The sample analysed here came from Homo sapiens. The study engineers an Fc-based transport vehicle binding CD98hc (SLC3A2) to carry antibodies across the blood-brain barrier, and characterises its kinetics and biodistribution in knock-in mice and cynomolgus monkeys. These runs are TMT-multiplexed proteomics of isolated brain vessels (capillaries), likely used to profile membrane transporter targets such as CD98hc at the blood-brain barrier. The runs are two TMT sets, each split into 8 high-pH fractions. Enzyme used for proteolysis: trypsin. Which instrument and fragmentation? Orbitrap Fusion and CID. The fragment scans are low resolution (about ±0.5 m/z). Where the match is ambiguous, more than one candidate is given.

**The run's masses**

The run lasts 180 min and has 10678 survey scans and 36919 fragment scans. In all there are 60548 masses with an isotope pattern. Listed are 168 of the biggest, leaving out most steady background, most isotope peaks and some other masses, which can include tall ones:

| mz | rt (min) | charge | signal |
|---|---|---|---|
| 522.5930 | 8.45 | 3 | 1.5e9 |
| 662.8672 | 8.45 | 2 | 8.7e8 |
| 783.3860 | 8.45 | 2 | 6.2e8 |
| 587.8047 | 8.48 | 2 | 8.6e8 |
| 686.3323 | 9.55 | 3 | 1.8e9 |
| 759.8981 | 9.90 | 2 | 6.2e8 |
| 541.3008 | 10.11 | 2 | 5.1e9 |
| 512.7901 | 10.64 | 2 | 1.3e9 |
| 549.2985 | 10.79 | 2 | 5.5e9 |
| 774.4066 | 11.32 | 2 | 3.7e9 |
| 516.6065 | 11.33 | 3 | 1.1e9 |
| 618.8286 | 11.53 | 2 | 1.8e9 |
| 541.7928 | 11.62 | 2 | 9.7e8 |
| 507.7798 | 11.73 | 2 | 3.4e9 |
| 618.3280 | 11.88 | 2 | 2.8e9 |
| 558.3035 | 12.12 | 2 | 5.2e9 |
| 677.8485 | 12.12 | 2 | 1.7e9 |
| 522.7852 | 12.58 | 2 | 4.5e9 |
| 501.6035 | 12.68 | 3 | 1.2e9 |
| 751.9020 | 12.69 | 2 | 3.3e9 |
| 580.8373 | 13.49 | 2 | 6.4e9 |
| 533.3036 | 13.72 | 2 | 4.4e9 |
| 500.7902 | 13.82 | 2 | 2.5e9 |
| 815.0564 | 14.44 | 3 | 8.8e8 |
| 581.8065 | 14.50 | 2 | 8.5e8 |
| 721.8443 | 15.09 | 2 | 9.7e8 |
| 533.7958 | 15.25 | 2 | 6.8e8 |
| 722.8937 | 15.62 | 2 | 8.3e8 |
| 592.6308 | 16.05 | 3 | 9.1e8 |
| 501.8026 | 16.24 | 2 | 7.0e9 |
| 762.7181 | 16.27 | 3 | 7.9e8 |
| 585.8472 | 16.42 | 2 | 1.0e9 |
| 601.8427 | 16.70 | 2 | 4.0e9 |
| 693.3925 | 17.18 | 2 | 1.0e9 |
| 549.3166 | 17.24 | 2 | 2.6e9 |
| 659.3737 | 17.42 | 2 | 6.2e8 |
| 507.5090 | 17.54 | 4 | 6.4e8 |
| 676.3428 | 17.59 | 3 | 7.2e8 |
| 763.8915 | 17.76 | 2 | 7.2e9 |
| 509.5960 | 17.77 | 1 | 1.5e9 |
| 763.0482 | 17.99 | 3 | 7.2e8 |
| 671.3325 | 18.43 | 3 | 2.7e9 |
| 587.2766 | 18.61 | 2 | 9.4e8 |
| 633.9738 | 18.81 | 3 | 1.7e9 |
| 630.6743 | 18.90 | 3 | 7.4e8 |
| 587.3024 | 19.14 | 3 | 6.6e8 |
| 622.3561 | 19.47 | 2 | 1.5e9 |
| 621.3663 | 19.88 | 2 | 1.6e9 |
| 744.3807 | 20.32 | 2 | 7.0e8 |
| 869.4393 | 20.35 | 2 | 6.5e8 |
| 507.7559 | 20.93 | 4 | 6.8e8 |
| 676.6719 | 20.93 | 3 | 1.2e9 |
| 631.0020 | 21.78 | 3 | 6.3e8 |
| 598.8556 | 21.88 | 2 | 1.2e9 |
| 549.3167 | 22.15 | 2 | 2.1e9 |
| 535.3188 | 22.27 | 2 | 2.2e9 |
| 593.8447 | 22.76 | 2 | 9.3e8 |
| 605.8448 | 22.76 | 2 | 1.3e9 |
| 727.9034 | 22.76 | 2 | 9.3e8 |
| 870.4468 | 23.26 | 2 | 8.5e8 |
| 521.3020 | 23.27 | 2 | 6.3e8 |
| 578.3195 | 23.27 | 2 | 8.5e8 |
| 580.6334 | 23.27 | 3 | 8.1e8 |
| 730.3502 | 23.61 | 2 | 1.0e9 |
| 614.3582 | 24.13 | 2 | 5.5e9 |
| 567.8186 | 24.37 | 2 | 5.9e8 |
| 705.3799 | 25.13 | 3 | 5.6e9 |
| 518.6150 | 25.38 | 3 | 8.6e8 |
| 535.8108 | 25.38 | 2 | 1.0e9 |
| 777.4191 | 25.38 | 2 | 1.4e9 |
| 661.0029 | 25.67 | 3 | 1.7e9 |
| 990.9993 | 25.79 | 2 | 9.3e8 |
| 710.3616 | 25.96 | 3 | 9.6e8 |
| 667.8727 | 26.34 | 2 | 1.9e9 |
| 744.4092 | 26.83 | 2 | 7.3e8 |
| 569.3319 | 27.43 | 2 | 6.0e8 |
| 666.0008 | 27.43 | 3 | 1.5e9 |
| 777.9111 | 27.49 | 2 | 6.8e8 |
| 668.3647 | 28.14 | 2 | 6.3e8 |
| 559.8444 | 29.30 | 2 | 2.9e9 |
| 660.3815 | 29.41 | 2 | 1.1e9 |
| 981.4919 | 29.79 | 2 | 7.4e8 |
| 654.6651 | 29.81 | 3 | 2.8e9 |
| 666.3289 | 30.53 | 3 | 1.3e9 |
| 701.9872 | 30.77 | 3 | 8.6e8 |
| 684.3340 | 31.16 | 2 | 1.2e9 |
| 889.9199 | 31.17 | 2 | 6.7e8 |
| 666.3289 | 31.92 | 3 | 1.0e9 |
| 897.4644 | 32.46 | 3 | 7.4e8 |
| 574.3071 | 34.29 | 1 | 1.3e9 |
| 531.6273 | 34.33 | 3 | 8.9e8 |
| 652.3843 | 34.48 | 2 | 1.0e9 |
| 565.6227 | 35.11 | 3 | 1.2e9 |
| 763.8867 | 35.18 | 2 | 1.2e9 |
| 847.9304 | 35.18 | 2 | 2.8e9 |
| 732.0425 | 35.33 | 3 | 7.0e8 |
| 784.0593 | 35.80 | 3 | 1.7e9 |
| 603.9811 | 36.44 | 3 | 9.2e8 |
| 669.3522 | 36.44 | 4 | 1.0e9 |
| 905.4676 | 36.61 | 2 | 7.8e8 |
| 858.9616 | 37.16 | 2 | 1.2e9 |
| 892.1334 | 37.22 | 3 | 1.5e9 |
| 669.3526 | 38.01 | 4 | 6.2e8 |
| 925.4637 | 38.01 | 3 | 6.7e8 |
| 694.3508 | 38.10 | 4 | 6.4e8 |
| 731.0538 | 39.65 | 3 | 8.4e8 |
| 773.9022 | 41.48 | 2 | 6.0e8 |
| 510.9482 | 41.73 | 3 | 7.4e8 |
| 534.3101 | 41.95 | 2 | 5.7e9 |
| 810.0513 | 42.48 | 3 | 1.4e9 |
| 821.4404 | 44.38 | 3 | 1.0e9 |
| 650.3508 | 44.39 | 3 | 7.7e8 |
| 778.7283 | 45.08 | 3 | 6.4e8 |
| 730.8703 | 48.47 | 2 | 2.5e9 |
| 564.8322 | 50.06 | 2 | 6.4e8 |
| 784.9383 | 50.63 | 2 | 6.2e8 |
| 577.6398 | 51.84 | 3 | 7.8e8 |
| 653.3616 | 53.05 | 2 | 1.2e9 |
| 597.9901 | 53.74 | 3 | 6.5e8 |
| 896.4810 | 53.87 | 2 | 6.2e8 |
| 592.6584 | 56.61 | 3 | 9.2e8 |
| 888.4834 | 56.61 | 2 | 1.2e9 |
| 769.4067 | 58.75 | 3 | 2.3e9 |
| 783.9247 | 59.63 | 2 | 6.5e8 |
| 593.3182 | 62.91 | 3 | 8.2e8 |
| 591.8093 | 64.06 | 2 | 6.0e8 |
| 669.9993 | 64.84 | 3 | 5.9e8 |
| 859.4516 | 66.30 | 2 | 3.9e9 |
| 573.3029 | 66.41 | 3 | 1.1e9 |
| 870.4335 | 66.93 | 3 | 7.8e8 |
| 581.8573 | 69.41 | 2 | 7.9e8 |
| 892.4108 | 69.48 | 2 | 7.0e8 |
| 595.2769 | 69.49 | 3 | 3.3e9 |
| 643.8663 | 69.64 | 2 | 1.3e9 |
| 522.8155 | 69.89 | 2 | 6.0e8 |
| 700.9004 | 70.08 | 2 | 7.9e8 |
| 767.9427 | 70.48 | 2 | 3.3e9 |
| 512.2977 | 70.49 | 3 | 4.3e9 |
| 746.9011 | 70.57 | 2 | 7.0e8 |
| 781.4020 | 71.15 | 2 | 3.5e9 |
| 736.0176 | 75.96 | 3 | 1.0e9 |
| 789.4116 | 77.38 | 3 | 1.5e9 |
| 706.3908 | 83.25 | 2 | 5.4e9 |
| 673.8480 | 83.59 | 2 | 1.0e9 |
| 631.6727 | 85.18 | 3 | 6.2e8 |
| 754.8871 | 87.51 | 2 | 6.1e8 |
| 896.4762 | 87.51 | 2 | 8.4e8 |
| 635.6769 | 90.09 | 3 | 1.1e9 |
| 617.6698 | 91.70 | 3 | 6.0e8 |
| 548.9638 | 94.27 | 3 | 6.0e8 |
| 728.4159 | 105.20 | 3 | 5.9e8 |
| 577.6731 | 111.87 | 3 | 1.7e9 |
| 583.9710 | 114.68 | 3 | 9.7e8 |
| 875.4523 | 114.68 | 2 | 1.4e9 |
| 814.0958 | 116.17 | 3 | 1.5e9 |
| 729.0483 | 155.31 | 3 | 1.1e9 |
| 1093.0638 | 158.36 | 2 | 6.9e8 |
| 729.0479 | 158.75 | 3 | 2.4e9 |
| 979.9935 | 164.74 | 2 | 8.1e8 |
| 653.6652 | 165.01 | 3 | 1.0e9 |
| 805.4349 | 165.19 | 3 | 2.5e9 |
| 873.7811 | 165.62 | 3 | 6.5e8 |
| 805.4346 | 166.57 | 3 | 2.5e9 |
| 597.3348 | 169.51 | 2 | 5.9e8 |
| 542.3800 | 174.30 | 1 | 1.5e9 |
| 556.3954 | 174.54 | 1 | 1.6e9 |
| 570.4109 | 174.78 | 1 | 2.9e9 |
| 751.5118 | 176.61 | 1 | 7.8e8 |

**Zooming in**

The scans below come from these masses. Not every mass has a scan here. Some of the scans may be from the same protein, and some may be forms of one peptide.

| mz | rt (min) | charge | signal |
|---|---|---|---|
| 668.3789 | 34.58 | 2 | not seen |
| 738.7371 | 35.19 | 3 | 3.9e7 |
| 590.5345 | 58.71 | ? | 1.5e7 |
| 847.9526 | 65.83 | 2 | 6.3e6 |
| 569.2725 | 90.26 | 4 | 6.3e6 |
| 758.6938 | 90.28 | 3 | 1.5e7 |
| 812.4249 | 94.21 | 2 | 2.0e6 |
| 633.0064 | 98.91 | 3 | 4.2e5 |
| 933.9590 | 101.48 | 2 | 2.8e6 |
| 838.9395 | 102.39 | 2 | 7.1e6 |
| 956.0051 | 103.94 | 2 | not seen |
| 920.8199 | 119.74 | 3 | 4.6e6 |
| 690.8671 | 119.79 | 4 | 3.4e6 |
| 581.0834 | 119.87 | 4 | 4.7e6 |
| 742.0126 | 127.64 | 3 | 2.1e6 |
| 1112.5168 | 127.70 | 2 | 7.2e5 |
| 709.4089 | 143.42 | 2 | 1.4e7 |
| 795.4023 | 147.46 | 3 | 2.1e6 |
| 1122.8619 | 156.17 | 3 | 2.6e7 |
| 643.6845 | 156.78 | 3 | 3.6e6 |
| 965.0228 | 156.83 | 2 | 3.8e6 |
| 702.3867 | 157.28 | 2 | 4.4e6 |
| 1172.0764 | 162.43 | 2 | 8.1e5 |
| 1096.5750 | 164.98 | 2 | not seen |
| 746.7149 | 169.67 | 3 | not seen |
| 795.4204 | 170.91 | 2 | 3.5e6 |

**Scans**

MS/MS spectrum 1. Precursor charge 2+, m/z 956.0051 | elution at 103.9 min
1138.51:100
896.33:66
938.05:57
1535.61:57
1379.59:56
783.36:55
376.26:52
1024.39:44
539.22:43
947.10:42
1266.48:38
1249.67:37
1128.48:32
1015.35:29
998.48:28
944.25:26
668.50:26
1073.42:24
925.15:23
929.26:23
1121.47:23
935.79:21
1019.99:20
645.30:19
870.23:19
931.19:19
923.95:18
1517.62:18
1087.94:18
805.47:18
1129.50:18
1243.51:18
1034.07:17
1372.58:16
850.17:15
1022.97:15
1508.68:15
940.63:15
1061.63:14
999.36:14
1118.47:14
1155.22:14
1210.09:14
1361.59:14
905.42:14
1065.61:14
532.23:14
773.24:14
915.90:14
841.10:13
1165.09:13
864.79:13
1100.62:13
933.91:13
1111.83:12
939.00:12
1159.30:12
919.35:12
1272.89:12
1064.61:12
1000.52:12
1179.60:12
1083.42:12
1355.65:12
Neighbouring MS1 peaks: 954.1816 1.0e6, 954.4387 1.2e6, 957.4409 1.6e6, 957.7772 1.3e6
Putative peptide: TSTLELQNQLDEYK[TMT6plex] (confidence 90%)
From: Cingulin-like protein 1 (CGNL1, Q0VF96)
Annotation: {"376.26": "y1", "532.23": "b5", "539.22": "y2", "645.30": "b6", "668.50": "y3", "773.24": "b7", "783.36": "y4", "870.23": "b8-NH3", "896.33": "y5", "905.42": "y13 2+", "947.10": "prec-H2O 2+", "998.48": "b9-NH3", "999.36": "b9-NH3 13C", "1015.35": "b9", "1024.39": "y6", "1121.47": "y7-NH3", "1128.48": "b10", "1129.50": "b10 13C", "1138.51": "y7", "1243.51": "b11", "1266.48": "y8", "1355.65": "b12-NH3", "1361.59": "y9-H2O", "1372.58": "b12", "1379.59": "y9", "1508.68": "y10", "1517.62": "b13-H2O", "1535.61": "b13"}

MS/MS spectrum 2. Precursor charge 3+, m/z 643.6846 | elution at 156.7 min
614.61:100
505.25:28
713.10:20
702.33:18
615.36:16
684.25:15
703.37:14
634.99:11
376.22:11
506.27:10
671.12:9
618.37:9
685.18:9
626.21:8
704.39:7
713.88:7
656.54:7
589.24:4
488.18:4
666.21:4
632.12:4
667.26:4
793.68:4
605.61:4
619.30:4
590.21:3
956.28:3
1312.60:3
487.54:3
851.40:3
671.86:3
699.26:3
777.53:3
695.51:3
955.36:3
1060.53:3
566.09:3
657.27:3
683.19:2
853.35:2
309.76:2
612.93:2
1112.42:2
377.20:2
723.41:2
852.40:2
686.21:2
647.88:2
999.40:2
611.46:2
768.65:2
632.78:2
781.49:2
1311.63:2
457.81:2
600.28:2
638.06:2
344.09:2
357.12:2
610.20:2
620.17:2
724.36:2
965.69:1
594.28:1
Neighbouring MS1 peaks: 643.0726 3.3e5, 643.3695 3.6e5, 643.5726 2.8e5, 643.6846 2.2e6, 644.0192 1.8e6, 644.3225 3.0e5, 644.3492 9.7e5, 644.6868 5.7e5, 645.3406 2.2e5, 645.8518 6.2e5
Putative peptide: DIDTGSIPGVDQLIEK[TMT6plex] (confidence 99%)
From: Cingulin-like protein 1 (CGNL1, Q0VF96)
Annotation: {"309.76": "y3 2+", "344.09": "b3", "376.22": "y1", "377.20": "y1 13C", "505.25": "y2", "506.27": "y2 13C", "589.24": "b6", "614.61": "y9 2+", "618.37": "y3", "619.30": "y3 13C", "656.54": "b13 2+", "671.12": "y10 2+", "684.25": "b7-H2O", "685.18": "b7-H2O 13C", "702.33": "b7", "713.10": "b14 2+", "777.53": "b15 2+", "793.68": "y13 2+", "955.36": "b10", "1311.63": "b13"}

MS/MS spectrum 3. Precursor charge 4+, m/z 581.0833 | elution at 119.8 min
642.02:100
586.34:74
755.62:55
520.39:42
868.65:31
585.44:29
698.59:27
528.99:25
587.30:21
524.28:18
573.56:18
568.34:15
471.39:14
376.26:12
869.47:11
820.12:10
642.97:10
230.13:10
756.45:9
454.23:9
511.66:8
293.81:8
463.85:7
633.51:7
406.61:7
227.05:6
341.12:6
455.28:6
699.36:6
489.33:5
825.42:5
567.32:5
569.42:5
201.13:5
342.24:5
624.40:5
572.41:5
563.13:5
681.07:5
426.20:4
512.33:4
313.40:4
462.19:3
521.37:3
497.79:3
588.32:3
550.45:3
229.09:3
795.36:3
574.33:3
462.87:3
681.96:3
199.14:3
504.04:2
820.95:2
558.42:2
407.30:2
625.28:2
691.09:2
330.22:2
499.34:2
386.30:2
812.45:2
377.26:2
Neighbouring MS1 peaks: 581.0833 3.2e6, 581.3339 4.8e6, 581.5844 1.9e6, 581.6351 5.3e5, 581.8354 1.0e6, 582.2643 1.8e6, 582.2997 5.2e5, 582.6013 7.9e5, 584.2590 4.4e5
Putative peptide: DLK[TMT6plex]PENILLDEEGHIK[TMT6plex] (confidence 99%)
From: Ribosomal protein S6 kinase alpha-3 (RPS6KA3, P51812) (or a close relative)
Annotation: {"201.13": "a2", "229.09": "b2", "376.26": "y1", "377.26": "y1 13C", "471.39": "y2-H2O or y6 2+", "489.33": "y2", "520.39": "b7 2+", "528.99": "y7 2+", "558.42": "a3", "585.44": "y8 2+", "586.34": "b3", "587.30": "b3 13C", "642.02": "y9 2+", "691.09": "b10 2+", "698.59": "y10 2+ or y14 3+", "755.62": "y11 2+ or b11 2+", "820.12": "y12 2+ or b12 2+", "868.65": "y13 2+"}

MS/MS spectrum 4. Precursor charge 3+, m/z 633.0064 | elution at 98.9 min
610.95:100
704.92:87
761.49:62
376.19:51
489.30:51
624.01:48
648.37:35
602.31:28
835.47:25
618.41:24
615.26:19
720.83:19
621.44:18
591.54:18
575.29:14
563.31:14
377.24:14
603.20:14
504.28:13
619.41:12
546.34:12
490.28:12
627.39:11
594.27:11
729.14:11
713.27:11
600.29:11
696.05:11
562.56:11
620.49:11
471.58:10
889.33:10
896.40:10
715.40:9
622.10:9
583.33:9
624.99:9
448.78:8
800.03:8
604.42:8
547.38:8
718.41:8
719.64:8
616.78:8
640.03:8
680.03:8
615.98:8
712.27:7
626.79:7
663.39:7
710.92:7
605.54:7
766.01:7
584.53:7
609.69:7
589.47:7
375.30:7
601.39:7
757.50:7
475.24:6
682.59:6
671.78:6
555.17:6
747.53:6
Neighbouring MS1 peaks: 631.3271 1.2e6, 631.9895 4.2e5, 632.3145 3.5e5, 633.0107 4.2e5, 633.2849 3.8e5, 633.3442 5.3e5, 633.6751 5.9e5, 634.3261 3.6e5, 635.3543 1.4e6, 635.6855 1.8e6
Putative peptide: NLAEDEAHAC[Carbamidomethyl]AILIK[TMT6plex] (confidence 65%)
From: Lethal(2) giant larvae protein homolog 1 (LLGL1, Q15334), if the peptide is right
Annotation: {"376.19": "y1", "377.24": "y1 13C", "489.30": "y2", "490.28": "y2 13C", "602.31": "y3", "603.20": "y3 13C", "648.37": "b12 2+", "704.92": "b13 2+", "715.40": "y4", "761.49": "b14 2+", "800.03": "y12 2+", "835.47": "y13 2+"}

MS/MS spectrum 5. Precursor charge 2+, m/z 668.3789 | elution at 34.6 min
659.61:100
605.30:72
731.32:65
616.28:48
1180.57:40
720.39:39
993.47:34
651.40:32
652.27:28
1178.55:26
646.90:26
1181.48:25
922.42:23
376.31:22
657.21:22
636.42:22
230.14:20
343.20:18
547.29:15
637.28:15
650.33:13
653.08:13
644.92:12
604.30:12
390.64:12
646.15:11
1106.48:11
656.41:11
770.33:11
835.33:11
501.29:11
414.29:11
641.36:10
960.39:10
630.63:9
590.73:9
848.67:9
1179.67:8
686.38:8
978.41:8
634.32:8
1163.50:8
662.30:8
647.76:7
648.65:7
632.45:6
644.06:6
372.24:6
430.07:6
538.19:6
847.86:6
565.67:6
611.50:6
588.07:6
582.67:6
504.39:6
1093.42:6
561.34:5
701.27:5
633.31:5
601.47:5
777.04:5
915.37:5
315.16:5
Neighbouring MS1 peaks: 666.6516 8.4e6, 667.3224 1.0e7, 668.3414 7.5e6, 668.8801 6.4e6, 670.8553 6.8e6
Putative peptide: [TMT6plex]-LASDDTQK[TMT6plex] (confidence 99%)
From: Cingulin-like protein 1 (CGNL1, Q0VF96)
Annotation: {"315.16": "a1", "343.20": "b1", "376.31": "y1", "414.29": "b2", "501.29": "b3", "504.39": "y2", "605.30": "y3", "616.28": "b4", "659.61": "prec-H2O 2+", "720.39": "y4", "731.32": "b5", "835.33": "y5", "922.42": "y6", "960.39": "b7", "993.47": "y7"}

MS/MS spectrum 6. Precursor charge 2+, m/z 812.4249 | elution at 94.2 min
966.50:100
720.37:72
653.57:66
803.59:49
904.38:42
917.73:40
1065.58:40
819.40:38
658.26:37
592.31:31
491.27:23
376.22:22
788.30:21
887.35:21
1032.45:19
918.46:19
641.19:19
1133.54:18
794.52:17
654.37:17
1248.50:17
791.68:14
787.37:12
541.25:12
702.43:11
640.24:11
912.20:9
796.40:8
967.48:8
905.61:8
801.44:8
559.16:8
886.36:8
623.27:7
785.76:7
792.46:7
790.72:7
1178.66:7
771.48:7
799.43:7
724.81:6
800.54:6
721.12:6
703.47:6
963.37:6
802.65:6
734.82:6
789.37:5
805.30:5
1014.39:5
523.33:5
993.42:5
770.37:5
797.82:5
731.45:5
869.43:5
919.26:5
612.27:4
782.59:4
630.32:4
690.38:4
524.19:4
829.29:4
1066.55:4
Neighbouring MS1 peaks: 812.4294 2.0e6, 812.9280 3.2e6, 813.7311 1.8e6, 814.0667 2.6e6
Putative peptide: NEDSLVFVQTDK[TMT6plex] (confidence 99%)
From: Alpha-2-macroglobulin (A2M, P01023)
Annotation: {"376.22": "y1", "491.27": "y2", "541.25": "b5-H2O", "559.16": "b5", "592.31": "y3", "630.32": "a6", "640.24": "b6-H2O", "641.19": "b6-NH3", "658.26": "b6", "702.43": "y4-H2O", "703.47": "y4-H2O 13C", "720.37": "y4", "787.37": "b7-H2O", "788.30": "b7-NH3", "789.37": "b7-NH3 13C", "801.44": "y5-H2O", "803.59": "prec-H2O 2+", "805.30": "b7", "819.40": "y5", "886.36": "b8-H2O", "887.35": "b8-NH3", "904.38": "b8", "966.50": "y6", "967.48": "y6 13C", "1014.39": "b9-H2O", "1032.45": "b9", "1065.58": "y7", "1066.55": "y7 13C", "1133.54": "b10", "1178.66": "y8", "1248.50": "b11"}

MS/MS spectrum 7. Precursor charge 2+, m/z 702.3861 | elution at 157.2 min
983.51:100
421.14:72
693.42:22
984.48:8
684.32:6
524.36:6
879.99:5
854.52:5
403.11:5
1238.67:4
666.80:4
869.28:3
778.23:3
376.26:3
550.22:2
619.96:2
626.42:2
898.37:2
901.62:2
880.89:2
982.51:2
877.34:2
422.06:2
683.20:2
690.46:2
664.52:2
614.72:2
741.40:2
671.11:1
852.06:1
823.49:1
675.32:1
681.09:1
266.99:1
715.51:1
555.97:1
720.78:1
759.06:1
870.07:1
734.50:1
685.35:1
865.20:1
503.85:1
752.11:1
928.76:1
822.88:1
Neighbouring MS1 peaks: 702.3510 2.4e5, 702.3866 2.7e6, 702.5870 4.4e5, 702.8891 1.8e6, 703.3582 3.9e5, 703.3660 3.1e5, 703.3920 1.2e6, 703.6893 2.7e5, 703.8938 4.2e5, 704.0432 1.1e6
Putative peptide: [TMT6plex]-AILVDLEPGTM[Oxidation] (confidence 95%)
From: Tubulin beta chain (TUBB, P07437) (or a close relative)
Annotation: {"403.11": "y4-H2O", "421.14": "y4", "422.06": "y4 13C", "550.22": "y5", "626.42": "b4", "693.42": "prec-H2O 2+", "741.40": "b5", "778.23": "y7", "854.52": "b6", "983.51": "b7", "984.48": "b7 13C", "1238.67": "b10"}

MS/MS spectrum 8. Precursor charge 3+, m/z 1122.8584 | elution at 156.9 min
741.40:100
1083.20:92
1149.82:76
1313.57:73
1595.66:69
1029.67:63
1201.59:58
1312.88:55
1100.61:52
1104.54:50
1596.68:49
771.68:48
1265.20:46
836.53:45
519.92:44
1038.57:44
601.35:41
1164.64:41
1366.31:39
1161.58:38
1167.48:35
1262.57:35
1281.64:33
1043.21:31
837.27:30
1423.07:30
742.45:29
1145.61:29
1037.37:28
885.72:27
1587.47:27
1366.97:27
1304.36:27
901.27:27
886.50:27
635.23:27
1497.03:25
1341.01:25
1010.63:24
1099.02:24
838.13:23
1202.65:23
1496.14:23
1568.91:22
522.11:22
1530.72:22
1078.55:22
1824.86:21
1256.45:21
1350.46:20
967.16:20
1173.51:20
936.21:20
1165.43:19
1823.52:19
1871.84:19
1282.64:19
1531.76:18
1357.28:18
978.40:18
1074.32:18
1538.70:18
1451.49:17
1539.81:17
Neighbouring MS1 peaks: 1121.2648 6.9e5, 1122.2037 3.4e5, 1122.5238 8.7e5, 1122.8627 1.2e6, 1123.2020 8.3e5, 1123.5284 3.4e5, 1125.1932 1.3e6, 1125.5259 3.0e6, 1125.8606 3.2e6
Putative peptide: [TMT6plex]-ALVLDC[Carbamidomethyl]HYPEDEVGQEDEAESDIFSIR picked at isotope +1 (confidence 70%); alternatively [TMT6plex]-ALVLDC[Carbamidomethyl]HYPEDEVGQ[Deamidated]EDEAESDIFSIR (confidence 15%)
From: Complement component 1 Q subcomponent-binding protein, mitochondrial (C1QBP, Q07021)
Annotation under the best match: {"519.92": "b7 2+", "601.35": "b8 2+", "635.23": "y5", "741.40": "b5", "742.45": "b5 13C", "836.53": "b12 2+", "837.27": "y7", "885.72": "b13 2+", "978.40": "b15 2+", "1037.37": "y9", "1038.57": "b7", "1043.21": "b16 2+", "1083.20": "y19 2+", "1100.61": "b17 2+", "1164.64": "y20 2+", "1201.59": "b8", "1202.65": "b8 13C", "1265.20": "b20 2+", "1281.64": "y11", "1282.64": "y11 13C", "1312.88": "y22 2+", "1357.28": "b22-H2O 2+", "1366.31": "b22 2+", "1423.07": "b23 2+", "1496.14": "b24 2+", "1530.72": "b25-H2O 2+", "1538.70": "y13", "1595.66": "y14", "1596.68": "y14 13C"}

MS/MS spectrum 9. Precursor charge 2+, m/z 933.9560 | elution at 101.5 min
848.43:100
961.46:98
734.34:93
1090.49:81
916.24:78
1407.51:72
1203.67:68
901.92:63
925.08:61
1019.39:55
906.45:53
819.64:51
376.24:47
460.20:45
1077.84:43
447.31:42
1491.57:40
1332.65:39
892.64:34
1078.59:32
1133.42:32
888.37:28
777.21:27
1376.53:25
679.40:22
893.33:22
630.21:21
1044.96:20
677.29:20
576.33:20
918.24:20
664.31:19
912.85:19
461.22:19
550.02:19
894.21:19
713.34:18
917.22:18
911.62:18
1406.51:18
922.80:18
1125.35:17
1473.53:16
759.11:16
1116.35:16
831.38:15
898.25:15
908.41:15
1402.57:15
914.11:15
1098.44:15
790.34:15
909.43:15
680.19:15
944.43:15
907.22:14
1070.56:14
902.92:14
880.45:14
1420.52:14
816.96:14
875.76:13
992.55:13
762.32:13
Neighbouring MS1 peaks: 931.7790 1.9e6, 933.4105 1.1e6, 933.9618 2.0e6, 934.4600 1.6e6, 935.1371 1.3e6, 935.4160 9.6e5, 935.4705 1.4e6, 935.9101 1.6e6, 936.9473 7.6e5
Putative peptide: M[Oxidation]SGGWELELNGTEAK[TMT6plex] (confidence 99%)
From: Complement component 1 Q subcomponent-binding protein, mitochondrial (C1QBP, Q07021)
Annotation: {"376.24": "y1", "447.31": "y2", "576.33": "y3", "664.31": "b6", "677.29": "y4", "734.34": "y5", "777.21": "b7", "816.96": "y13 2+", "831.38": "y6-NH3", "848.43": "y6", "888.37": "b8-H2O", "906.45": "b8", "925.08": "prec-H2O 2+", "944.43": "y7-NH3", "961.46": "y7", "1019.39": "b9", "1090.49": "y8", "1116.35": "b10-NH3", "1133.42": "b10", "1203.67": "y9", "1332.65": "y10", "1402.57": "b13-H2O", "1420.52": "b13", "1473.53": "b14-H2O", "1491.57": "b14"}

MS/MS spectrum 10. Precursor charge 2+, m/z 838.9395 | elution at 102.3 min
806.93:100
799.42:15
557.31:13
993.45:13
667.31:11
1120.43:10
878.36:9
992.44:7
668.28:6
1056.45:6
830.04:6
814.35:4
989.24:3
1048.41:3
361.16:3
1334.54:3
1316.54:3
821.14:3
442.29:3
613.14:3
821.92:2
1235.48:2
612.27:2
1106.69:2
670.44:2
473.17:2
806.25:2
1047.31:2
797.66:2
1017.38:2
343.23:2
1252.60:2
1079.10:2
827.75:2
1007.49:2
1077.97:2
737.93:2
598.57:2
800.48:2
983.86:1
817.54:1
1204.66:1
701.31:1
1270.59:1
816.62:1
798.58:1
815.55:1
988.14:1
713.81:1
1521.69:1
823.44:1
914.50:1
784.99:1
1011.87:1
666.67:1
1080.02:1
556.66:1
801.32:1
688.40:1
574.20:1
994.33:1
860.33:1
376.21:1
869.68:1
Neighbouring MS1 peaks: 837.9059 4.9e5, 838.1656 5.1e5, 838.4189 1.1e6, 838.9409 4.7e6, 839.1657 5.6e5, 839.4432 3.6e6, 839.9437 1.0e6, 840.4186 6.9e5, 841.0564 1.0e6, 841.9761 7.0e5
Putative peptide: [TMT6plex]-LVDLEP[Oxidation]GTMDSVR (confidence 75%); alternatively [TMT6plex]-LVDLEPGTM[Oxidation]DSVR (confidence 25%)
From: Tubulin beta chain (TUBB, P07437) (or a close relative)
Annotation under the best match: {"361.16": "y3", "442.29": "b2", "557.31": "b3", "670.44": "b4", "799.42": "b5", "800.48": "b5 13C", "830.04": "prec-H2O 2+", "878.36": "y8", "989.24": "y9-H2O", "1120.43": "y10", "1235.48": "y11", "1334.54": "y12"}

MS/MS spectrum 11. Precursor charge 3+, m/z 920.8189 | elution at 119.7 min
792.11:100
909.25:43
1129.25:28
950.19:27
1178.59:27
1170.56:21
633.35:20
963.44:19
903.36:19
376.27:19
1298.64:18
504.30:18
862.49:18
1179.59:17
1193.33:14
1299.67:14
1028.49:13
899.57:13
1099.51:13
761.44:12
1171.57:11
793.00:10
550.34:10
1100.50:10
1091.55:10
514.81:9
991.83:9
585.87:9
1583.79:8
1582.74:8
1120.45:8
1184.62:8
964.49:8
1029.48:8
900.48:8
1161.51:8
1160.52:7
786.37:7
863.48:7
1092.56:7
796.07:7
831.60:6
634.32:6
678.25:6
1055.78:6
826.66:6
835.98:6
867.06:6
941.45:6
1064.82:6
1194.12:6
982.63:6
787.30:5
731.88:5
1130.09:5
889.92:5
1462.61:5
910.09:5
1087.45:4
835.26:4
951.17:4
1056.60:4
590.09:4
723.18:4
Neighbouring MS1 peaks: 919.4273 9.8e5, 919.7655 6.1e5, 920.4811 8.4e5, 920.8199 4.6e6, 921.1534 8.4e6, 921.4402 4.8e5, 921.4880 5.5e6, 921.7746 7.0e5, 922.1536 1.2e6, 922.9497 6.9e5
Putative peptide: [TMT6plex]-ALENELEAAQGNLSQTTQEQK[TMT6plex] (confidence 99%)
From: Cingulin-like protein 1 (CGNL1, Q0VF96)
Annotation: {"376.27": "y1", "504.30": "y2", "514.81": "b7 2+", "550.34": "b8 2+", "585.87": "b9 2+", "633.35": "y3", "634.32": "y3 13C", "678.25": "b11 2+", "731.88": "y11 2+", "761.44": "y4", "786.37": "b5", "792.11": "b13 2+", "796.07": "y12 2+", "831.60": "y13 2+", "862.49": "y5", "863.48": "y5 13C", "867.06": "y14 2+", "899.57": "b6 or b15 2+", "950.19": "b16 2+", "963.44": "y6", "964.49": "y6 13C", "1028.49": "b7", "1029.48": "b7 13C", "1091.55": "y7", "1092.56": "y7 13C", "1099.51": "b8", "1100.50": "b8 13C", "1129.25": "b19 2+", "1160.52": "y8-H2O", "1161.51": "y8-NH3", "1170.56": "b9", "1171.57": "b9 13C", "1178.59": "y8", "1179.59": "y8 13C", "1193.33": "b20 2+", "1298.64": "b10", "1299.67": "b10 13C", "1462.61": "y11", "1582.74": "b13", "1583.79": "b13 13C"}

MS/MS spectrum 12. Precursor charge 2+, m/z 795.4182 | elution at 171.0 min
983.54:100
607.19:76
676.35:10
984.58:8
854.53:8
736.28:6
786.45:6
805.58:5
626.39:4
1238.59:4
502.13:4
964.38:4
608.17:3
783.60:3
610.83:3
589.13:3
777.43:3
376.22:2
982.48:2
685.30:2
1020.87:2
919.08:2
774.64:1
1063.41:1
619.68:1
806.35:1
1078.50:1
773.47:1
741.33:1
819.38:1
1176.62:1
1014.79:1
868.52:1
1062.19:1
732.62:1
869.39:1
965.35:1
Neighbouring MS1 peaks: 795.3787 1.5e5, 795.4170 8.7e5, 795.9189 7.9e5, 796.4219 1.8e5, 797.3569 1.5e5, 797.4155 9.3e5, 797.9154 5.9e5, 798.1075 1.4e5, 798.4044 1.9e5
Against scan 7, this peptide measures about 186.06 Da heavier. Recurring here: scan 7's b4, b6, b7 and b10. Moved by the same mass: that scan's y4 to 607.19 (y6 here), y5 to 736.28 (y7 here), y7 to 964.38 (y9 here).
Putative peptide: [TMT6plex]-AILVDLEPGTMDS (confidence 99%)
From: Tubulin beta chain (TUBB, P07437) (or a close relative)
Annotation: {"589.13": "y6-H2O", "607.19": "y6", "608.17": "y6 13C", "626.39": "b4", "736.28": "y7", "786.45": "prec-H2O 2+", "854.53": "b6", "964.38": "y9", "965.35": "y9 13C", "983.54": "b7", "984.58": "b7 13C", "1238.59": "b10"}

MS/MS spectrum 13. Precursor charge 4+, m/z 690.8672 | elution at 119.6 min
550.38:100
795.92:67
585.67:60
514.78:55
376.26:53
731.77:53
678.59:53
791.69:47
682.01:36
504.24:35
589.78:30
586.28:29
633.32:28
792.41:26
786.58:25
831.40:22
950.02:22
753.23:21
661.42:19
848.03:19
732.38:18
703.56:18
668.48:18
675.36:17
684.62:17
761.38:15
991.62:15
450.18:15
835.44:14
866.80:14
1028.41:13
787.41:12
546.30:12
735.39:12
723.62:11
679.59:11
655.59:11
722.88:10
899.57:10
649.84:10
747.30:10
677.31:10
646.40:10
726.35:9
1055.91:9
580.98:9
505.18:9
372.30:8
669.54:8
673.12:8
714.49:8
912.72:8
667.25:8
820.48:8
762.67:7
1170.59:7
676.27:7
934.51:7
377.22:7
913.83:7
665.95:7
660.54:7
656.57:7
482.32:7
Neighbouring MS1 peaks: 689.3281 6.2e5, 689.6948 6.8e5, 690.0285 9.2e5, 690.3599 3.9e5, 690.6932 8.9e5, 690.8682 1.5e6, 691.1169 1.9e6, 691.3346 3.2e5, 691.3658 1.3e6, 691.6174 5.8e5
The same neutral mass as scan 11, at another charge and at about the same time. The peaks in common include scan 11's y1, y2, y3, y4, y11 2+, y12 2+, y13 2+ and y14 2+.
Putative peptide: [TMT6plex]-ALENELEAAQGNLSQTTQEQK[TMT6plex] (confidence 99%)
From: Cingulin-like protein 1 (CGNL1, Q0VF96)
Annotation: {"376.26": "y1", "377.22": "y1 13C", "482.32": "y6 2+", "504.24": "y2", "505.18": "y2 13C", "514.78": "b7 2+", "546.30": "y7 2+", "550.38": "b8 2+", "589.78": "y8 2+", "633.32": "y3", "646.40": "y9 2+", "649.84": "b10 2+", "678.59": "b11 2+", "703.56": "y10 2+", "726.35": "b12-H2O 2+", "731.77": "y11 2+", "735.39": "b12 2+", "761.38": "y4", "786.58": "b5", "787.41": "b5 13C", "791.69": "b13 2+", "795.92": "y12 2+", "831.40": "y13 2+", "835.44": "b14 2+", "866.80": "y14 2+", "899.57": "b6 or b15 2+", "950.02": "b16 2+", "991.62": "b17-H2O 2+", "1028.41": "b7", "1170.59": "b9"}

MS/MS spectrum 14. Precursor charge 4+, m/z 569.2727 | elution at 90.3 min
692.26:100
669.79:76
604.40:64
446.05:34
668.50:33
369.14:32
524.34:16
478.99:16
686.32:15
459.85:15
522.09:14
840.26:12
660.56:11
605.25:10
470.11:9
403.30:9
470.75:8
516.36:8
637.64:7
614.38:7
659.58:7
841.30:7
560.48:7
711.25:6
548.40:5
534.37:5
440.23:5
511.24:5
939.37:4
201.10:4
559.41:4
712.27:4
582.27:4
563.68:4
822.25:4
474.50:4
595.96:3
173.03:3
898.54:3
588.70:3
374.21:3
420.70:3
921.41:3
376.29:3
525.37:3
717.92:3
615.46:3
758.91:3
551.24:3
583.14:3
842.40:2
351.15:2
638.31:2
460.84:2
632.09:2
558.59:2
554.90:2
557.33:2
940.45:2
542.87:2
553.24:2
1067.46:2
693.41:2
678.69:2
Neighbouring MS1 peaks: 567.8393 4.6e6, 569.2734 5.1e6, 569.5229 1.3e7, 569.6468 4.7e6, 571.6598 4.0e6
Putative peptide: TVYFAEEVQC[Carbamidomethyl]EGNSFHK[TMT6plex] (confidence 99%)
From: Cysteine and glycine-rich protein 1 (CSRP1, P21291)
Annotation: {"173.03": "a2", "201.10": "b2", "376.29": "y1", "403.30": "y8 3+", "446.05": "y9 3+", "459.85": "y6 2+", "470.11": "b8 2+", "478.99": "y10 3+", "511.24": "b4", "522.09": "y11 3+", "524.34": "y7 2+", "534.37": "b9 2+", "582.27": "b5", "604.40": "y8 2+", "614.38": "b10 2+", "660.56": "y3", "668.50": "y9 2+", "669.79": "b11-H2O 2+", "686.32": "y15-H2O 3+ or y15-NH3 3+", "692.26": "y15 3+", "711.25": "b6", "717.92": "y10 2+", "840.26": "b7", "841.30": "b7 13C", "921.41": "b8-H2O", "939.37": "b8", "940.45": "b8 13C", "1067.46": "b9"}

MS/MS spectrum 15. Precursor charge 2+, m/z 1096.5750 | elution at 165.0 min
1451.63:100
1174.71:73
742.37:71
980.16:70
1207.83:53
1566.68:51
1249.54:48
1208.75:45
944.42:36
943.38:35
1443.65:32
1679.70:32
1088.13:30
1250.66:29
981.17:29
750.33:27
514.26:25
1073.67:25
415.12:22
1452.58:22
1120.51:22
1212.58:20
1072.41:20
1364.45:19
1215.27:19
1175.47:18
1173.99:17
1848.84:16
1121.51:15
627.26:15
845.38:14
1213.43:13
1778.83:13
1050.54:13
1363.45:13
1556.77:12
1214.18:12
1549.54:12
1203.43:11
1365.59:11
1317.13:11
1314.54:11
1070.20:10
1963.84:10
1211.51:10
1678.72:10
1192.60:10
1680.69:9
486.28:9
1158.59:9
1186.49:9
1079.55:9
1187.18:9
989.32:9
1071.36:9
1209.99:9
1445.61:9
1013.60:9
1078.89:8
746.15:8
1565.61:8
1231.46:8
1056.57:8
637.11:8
Putative peptide: [TMT6plex]-GQVLNSDELQELYEGLR (confidence 99%)
From: Pyridoxal kinase (PDXK, O00764)
Annotation: {"415.12": "b2", "486.28": "a3", "514.26": "b3", "627.26": "b4", "637.11": "y5", "750.33": "y6", "943.38": "b7", "944.42": "y16-H2O 2+", "989.32": "y8-H2O", "1072.41": "b8", "1120.51": "y9", "1121.51": "y9 13C", "1231.46": "y10-H2O", "1249.54": "y10", "1250.66": "y10 13C", "1364.45": "y11", "1365.59": "y11 13C", "1451.63": "y12", "1452.58": "y12 13C", "1565.61": "y13", "1678.72": "y14"}

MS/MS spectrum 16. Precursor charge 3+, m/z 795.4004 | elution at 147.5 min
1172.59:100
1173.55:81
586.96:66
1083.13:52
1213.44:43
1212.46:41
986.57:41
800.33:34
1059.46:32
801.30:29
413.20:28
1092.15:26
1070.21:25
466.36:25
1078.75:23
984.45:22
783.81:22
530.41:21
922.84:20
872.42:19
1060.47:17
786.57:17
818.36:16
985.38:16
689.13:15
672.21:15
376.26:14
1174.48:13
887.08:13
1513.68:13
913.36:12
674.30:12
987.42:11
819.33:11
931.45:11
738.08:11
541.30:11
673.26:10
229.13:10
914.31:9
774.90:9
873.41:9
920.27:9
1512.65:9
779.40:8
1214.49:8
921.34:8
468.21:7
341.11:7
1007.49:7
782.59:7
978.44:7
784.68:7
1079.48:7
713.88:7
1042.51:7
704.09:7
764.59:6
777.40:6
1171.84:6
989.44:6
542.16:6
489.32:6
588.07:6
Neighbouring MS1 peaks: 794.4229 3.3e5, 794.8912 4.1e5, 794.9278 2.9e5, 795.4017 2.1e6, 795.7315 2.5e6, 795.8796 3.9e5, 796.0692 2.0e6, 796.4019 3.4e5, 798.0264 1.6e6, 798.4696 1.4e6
Putative peptide: [TMT6plex]-ENSEELQLPENPYAQPSPI (confidence 99%)
From: Cingulin-like protein 1 (CGNL1, Q0VF96)
Annotation: {"229.13": "y2", "413.20": "y4", "466.36": "b6 2+", "530.41": "b7 2+", "541.30": "y5", "586.96": "b8 2+", "672.21": "b4-NH3", "800.33": "b5-H2O", "818.36": "b5", "819.33": "b5 13C", "872.42": "y8", "873.41": "y8 13C", "887.08": "b13 2+", "913.36": "b6-H2O or b14-H2O 2+", "922.84": "b14 2+", "931.45": "b6", "986.57": "b15 2+ or y9", "1042.51": "b7-NH3", "1059.46": "b7", "1060.47": "b7 13C", "1078.75": "b17 2+", "1172.59": "b8", "1173.55": "b8 13C", "1212.46": "y11", "1512.65": "b11"}

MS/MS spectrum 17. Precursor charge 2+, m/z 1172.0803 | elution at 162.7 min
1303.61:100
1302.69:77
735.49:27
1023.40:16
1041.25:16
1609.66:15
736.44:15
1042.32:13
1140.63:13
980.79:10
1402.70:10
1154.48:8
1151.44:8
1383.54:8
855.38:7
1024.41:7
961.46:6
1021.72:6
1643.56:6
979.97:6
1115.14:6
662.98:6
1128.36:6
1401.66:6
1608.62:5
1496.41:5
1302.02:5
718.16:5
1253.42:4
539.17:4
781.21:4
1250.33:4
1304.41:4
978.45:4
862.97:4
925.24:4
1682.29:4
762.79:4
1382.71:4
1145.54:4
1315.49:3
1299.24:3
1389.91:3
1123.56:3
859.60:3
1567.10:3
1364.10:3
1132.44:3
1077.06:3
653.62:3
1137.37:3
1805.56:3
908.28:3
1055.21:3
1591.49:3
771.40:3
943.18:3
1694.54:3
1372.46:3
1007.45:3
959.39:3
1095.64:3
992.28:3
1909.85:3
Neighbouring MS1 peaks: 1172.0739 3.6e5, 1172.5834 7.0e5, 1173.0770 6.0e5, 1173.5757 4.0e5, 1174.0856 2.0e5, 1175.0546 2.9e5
Putative peptide: WDGEGSM[Oxidation]YVPEDLLPVYK[TMT6plex] (confidence 75%)
From: Pyridoxal kinase (PDXK, O00764), if the peptide is right
Annotation: {"539.17": "y2", "735.49": "y4", "736.44": "y4 13C", "961.46": "y6", "1023.40": "b9-H2O", "1024.41": "b9-H2O 13C", "1041.25": "b9", "1042.32": "b9 13C", "1302.69": "y9", "1401.66": "y10", "1608.62": "b14"}

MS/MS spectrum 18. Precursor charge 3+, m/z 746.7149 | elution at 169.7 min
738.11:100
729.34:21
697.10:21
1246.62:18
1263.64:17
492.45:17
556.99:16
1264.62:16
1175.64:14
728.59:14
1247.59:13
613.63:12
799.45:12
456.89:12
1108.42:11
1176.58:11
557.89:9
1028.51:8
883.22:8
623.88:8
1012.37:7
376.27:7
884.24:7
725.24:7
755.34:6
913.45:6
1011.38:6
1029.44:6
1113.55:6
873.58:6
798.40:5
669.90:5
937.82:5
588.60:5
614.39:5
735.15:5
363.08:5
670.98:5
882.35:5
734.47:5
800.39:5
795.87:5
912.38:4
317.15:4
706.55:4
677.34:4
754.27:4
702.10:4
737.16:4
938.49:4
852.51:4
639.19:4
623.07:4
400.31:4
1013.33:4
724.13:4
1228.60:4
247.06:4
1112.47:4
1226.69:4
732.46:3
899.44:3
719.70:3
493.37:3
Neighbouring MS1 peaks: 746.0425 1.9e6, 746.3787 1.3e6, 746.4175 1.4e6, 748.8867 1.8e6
Putative peptide: unidentified

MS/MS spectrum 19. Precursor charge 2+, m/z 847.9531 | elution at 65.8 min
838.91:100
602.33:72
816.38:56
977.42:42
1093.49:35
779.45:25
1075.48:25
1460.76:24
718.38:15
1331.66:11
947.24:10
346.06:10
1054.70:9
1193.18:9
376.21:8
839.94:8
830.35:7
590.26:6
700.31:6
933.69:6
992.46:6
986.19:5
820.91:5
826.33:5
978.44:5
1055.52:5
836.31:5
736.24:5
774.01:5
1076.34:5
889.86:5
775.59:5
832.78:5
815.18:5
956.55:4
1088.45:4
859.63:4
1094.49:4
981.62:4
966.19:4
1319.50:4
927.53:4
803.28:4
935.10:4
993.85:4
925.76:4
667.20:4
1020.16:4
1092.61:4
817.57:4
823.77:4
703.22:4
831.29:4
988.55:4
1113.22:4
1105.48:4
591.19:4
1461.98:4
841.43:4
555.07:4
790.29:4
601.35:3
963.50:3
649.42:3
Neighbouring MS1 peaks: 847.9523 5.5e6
Putative peptide: HPELLQPYDPEK[TMT6plex] (confidence 99%)
From: Cingulin-like protein 1 (CGNL1, Q0VF96)
Annotation: {"346.06": "b3-H2O", "376.21": "y1", "590.26": "b5", "602.33": "y3", "718.38": "b6", "779.45": "y11 2+", "838.91": "prec-H2O 2+", "977.42": "y6", "978.44": "b8", "1075.48": "b9-H2O", "1076.34": "b9-H2O 13C", "1088.45": "y7-NH3", "1093.49": "b9", "1094.49": "b9 13C", "1105.48": "y7", "1319.50": "b11", "1331.66": "y9", "1460.76": "y10"}

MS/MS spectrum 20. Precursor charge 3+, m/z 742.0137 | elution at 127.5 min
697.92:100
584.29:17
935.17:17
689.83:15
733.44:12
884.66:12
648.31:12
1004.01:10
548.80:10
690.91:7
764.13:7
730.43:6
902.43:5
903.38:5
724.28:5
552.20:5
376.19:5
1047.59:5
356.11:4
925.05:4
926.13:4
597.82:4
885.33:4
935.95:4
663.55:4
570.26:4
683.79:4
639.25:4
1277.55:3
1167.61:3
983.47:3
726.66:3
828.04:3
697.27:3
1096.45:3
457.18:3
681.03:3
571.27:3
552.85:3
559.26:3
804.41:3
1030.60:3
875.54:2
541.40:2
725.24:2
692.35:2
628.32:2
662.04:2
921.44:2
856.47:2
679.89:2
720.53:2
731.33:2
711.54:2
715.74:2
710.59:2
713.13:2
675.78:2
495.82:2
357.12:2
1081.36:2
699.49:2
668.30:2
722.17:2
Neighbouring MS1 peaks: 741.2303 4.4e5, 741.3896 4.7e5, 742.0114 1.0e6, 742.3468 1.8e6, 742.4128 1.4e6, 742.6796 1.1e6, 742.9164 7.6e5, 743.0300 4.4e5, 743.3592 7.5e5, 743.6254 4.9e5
Putative peptide: [TMT6plex]-EAESC[Carbamidomethyl]DC[Carbamidomethyl]LQGFQLTHSL (confidence 99%)
From: Tubulin beta chain (TUBB, P07437) (or a close relative)
Annotation: {"356.11": "y3", "457.18": "y4", "552.20": "y5-H2O", "559.26": "b3", "570.26": "y5", "597.82": "b8 2+", "628.32": "b4-H2O", "697.92": "y6", "828.04": "b12 2+", "884.66": "b13 2+", "902.43": "y8", "921.44": "b6", "935.17": "b14 2+", "1030.60": "y9"}

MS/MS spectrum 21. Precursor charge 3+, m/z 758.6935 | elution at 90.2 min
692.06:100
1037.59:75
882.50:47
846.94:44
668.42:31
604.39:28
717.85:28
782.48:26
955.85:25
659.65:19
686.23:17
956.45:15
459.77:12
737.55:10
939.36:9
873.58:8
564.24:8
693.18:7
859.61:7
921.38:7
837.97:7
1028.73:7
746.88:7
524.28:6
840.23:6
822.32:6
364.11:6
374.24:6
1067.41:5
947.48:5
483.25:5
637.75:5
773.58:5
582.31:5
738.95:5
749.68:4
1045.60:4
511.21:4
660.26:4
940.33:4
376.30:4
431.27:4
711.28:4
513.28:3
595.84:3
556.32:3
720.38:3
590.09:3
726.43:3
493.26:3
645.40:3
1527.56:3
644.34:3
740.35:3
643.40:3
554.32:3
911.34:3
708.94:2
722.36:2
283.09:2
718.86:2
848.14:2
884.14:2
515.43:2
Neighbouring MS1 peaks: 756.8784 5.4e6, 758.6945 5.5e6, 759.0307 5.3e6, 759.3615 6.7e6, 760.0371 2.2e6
The same neutral mass as scan 14, in a different charge state and at about the same time. Recurring here: that scan's y1, y3, y6 2+, y7 2+, y8 2+, y9 2+, y10 2+ and y15 3+.
Putative peptide: TVYFAEEVQC[Carbamidomethyl]EGNSFHK[TMT6plex] (confidence 99%)
From: Cysteine and glycine-rich protein 1 (CSRP1, P21291)
Annotation: {"364.11": "b3", "374.24": "y4 2+", "376.30": "y1", "431.27": "y5 2+", "459.77": "y6 2+", "493.26": "b4-H2O", "511.21": "b4", "513.28": "y2", "524.28": "y7 2+", "564.24": "b5-H2O", "582.31": "b5", "604.39": "y8 2+", "643.40": "y3-NH3", "659.65": "y9-H2O 2+ or y9-NH3 2+", "660.26": "y3", "668.42": "y9 2+", "686.23": "y15-H2O 3+", "692.06": "y15 3+", "711.28": "b6", "717.85": "y10 2+", "782.48": "y11 2+", "822.32": "b7-H2O", "840.23": "b7", "846.94": "y12 2+", "882.50": "y13 2+", "939.36": "b8", "940.33": "b8 13C", "955.85": "y14 2+", "1037.59": "y15 2+", "1067.41": "b9", "1527.56": "b13"}

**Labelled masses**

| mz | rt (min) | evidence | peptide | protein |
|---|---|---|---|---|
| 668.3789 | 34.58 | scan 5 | [TMT6plex]-LASDDTQK[TMT6plex] | CGNL1 |
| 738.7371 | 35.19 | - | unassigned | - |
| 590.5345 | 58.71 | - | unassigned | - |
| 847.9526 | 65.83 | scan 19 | HPELLQPYDPEK[TMT6plex] | CGNL1 |
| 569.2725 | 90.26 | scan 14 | TVYFAEEVQC[Carbamidomethyl]EGNSFHK[TMT6plex] | CSRP1 |
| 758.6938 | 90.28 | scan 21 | TVYFAEEVQC[Carbamidomethyl]EGNSFHK[TMT6plex] | CSRP1 |
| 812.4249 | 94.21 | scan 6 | NEDSLVFVQTDK[TMT6plex] | A2M |
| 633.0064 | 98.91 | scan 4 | NLAEDEAHAC[Carbamidomethyl]AILIK[TMT6plex] (uncertain) | LLGL1, if the peptide is right |
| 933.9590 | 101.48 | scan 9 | M[Oxidation]SGGWELELNGTEAK[TMT6plex] | C1QBP |
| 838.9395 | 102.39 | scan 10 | [TMT6plex]-LVDLEP[Oxidation]GTMDSVR (site uncertain) | TUBB (or a close relative) |
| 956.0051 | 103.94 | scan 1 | TSTLELQNQLDEYK[TMT6plex] | CGNL1 |
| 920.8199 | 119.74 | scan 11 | [TMT6plex]-ALENELEAAQGNLSQTTQEQK[TMT6plex] | CGNL1 |
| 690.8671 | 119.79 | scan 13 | [TMT6plex]-ALENELEAAQGNLSQTTQEQK[TMT6plex] | CGNL1 |
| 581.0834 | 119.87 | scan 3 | DLK[TMT6plex]PENILLDEEGHIK[TMT6plex] | RPS6KA3 (or a close relative) |
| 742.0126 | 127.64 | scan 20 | [TMT6plex]-EAESC[Carbamidomethyl]DC[Carbamidomethyl]LQGFQLTHSL | TUBB (or a close relative) |
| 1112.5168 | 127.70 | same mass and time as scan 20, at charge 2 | [TMT6plex]-EAESC[Carbamidomethyl]DC[Carbamidomethyl]LQGFQLTHSL | TUBB (or a close relative) |
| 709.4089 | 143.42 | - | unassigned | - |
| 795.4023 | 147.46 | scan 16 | [TMT6plex]-ENSEELQLPENPYAQPSPI | CGNL1 |
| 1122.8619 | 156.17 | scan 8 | [TMT6plex]-ALVLDC[Carbamidomethyl]HYPEDEVGQEDEAESDIFSIR picked at isotope +1 (modification uncertain) | C1QBP |
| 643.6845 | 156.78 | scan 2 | DIDTGSIPGVDQLIEK[TMT6plex] | CGNL1 |
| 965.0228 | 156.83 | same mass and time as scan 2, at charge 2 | DIDTGSIPGVDQLIEK[TMT6plex] | CGNL1 |
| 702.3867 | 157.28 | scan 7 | [TMT6plex]-AILVDLEPGTM[Oxidation] | TUBB (or a close relative) |
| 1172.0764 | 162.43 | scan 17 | WDGEGSM[Oxidation]YVPEDLLPVYK[TMT6plex] (uncertain) | PDXK, if the peptide is right |
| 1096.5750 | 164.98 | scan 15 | [TMT6plex]-GQVLNSDELQELYEGLR | PDXK |
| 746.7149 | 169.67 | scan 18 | unassigned | - |
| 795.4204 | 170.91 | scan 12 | [TMT6plex]-AILVDLEPGTMDS | TUBB (or a close relative) |

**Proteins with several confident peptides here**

- Scans 1, 2, 5, 11, 13, 16 and 19: 6 peptides of Cingulin-like protein 1 (CGNL1, Q0VF96). These scans cover residues 21-28, 96-114, 148-159, 344-359, 896-916 and 966-979 of its 1302 residues.
- Scans 7, 10, 12 and 20: 4 peptides of Tubulin beta chain (TUBB, P07437). These scans cover residues 63-77 and 123-139 of its 444 residues. Each could also come from a close relative.
- Scans 8 and 9: 2 peptides of Complement component 1 Q subcomponent-binding protein, mitochondrial (C1QBP, Q07021). These scans cover residues 105-119 and 181-207 of its 282 residues.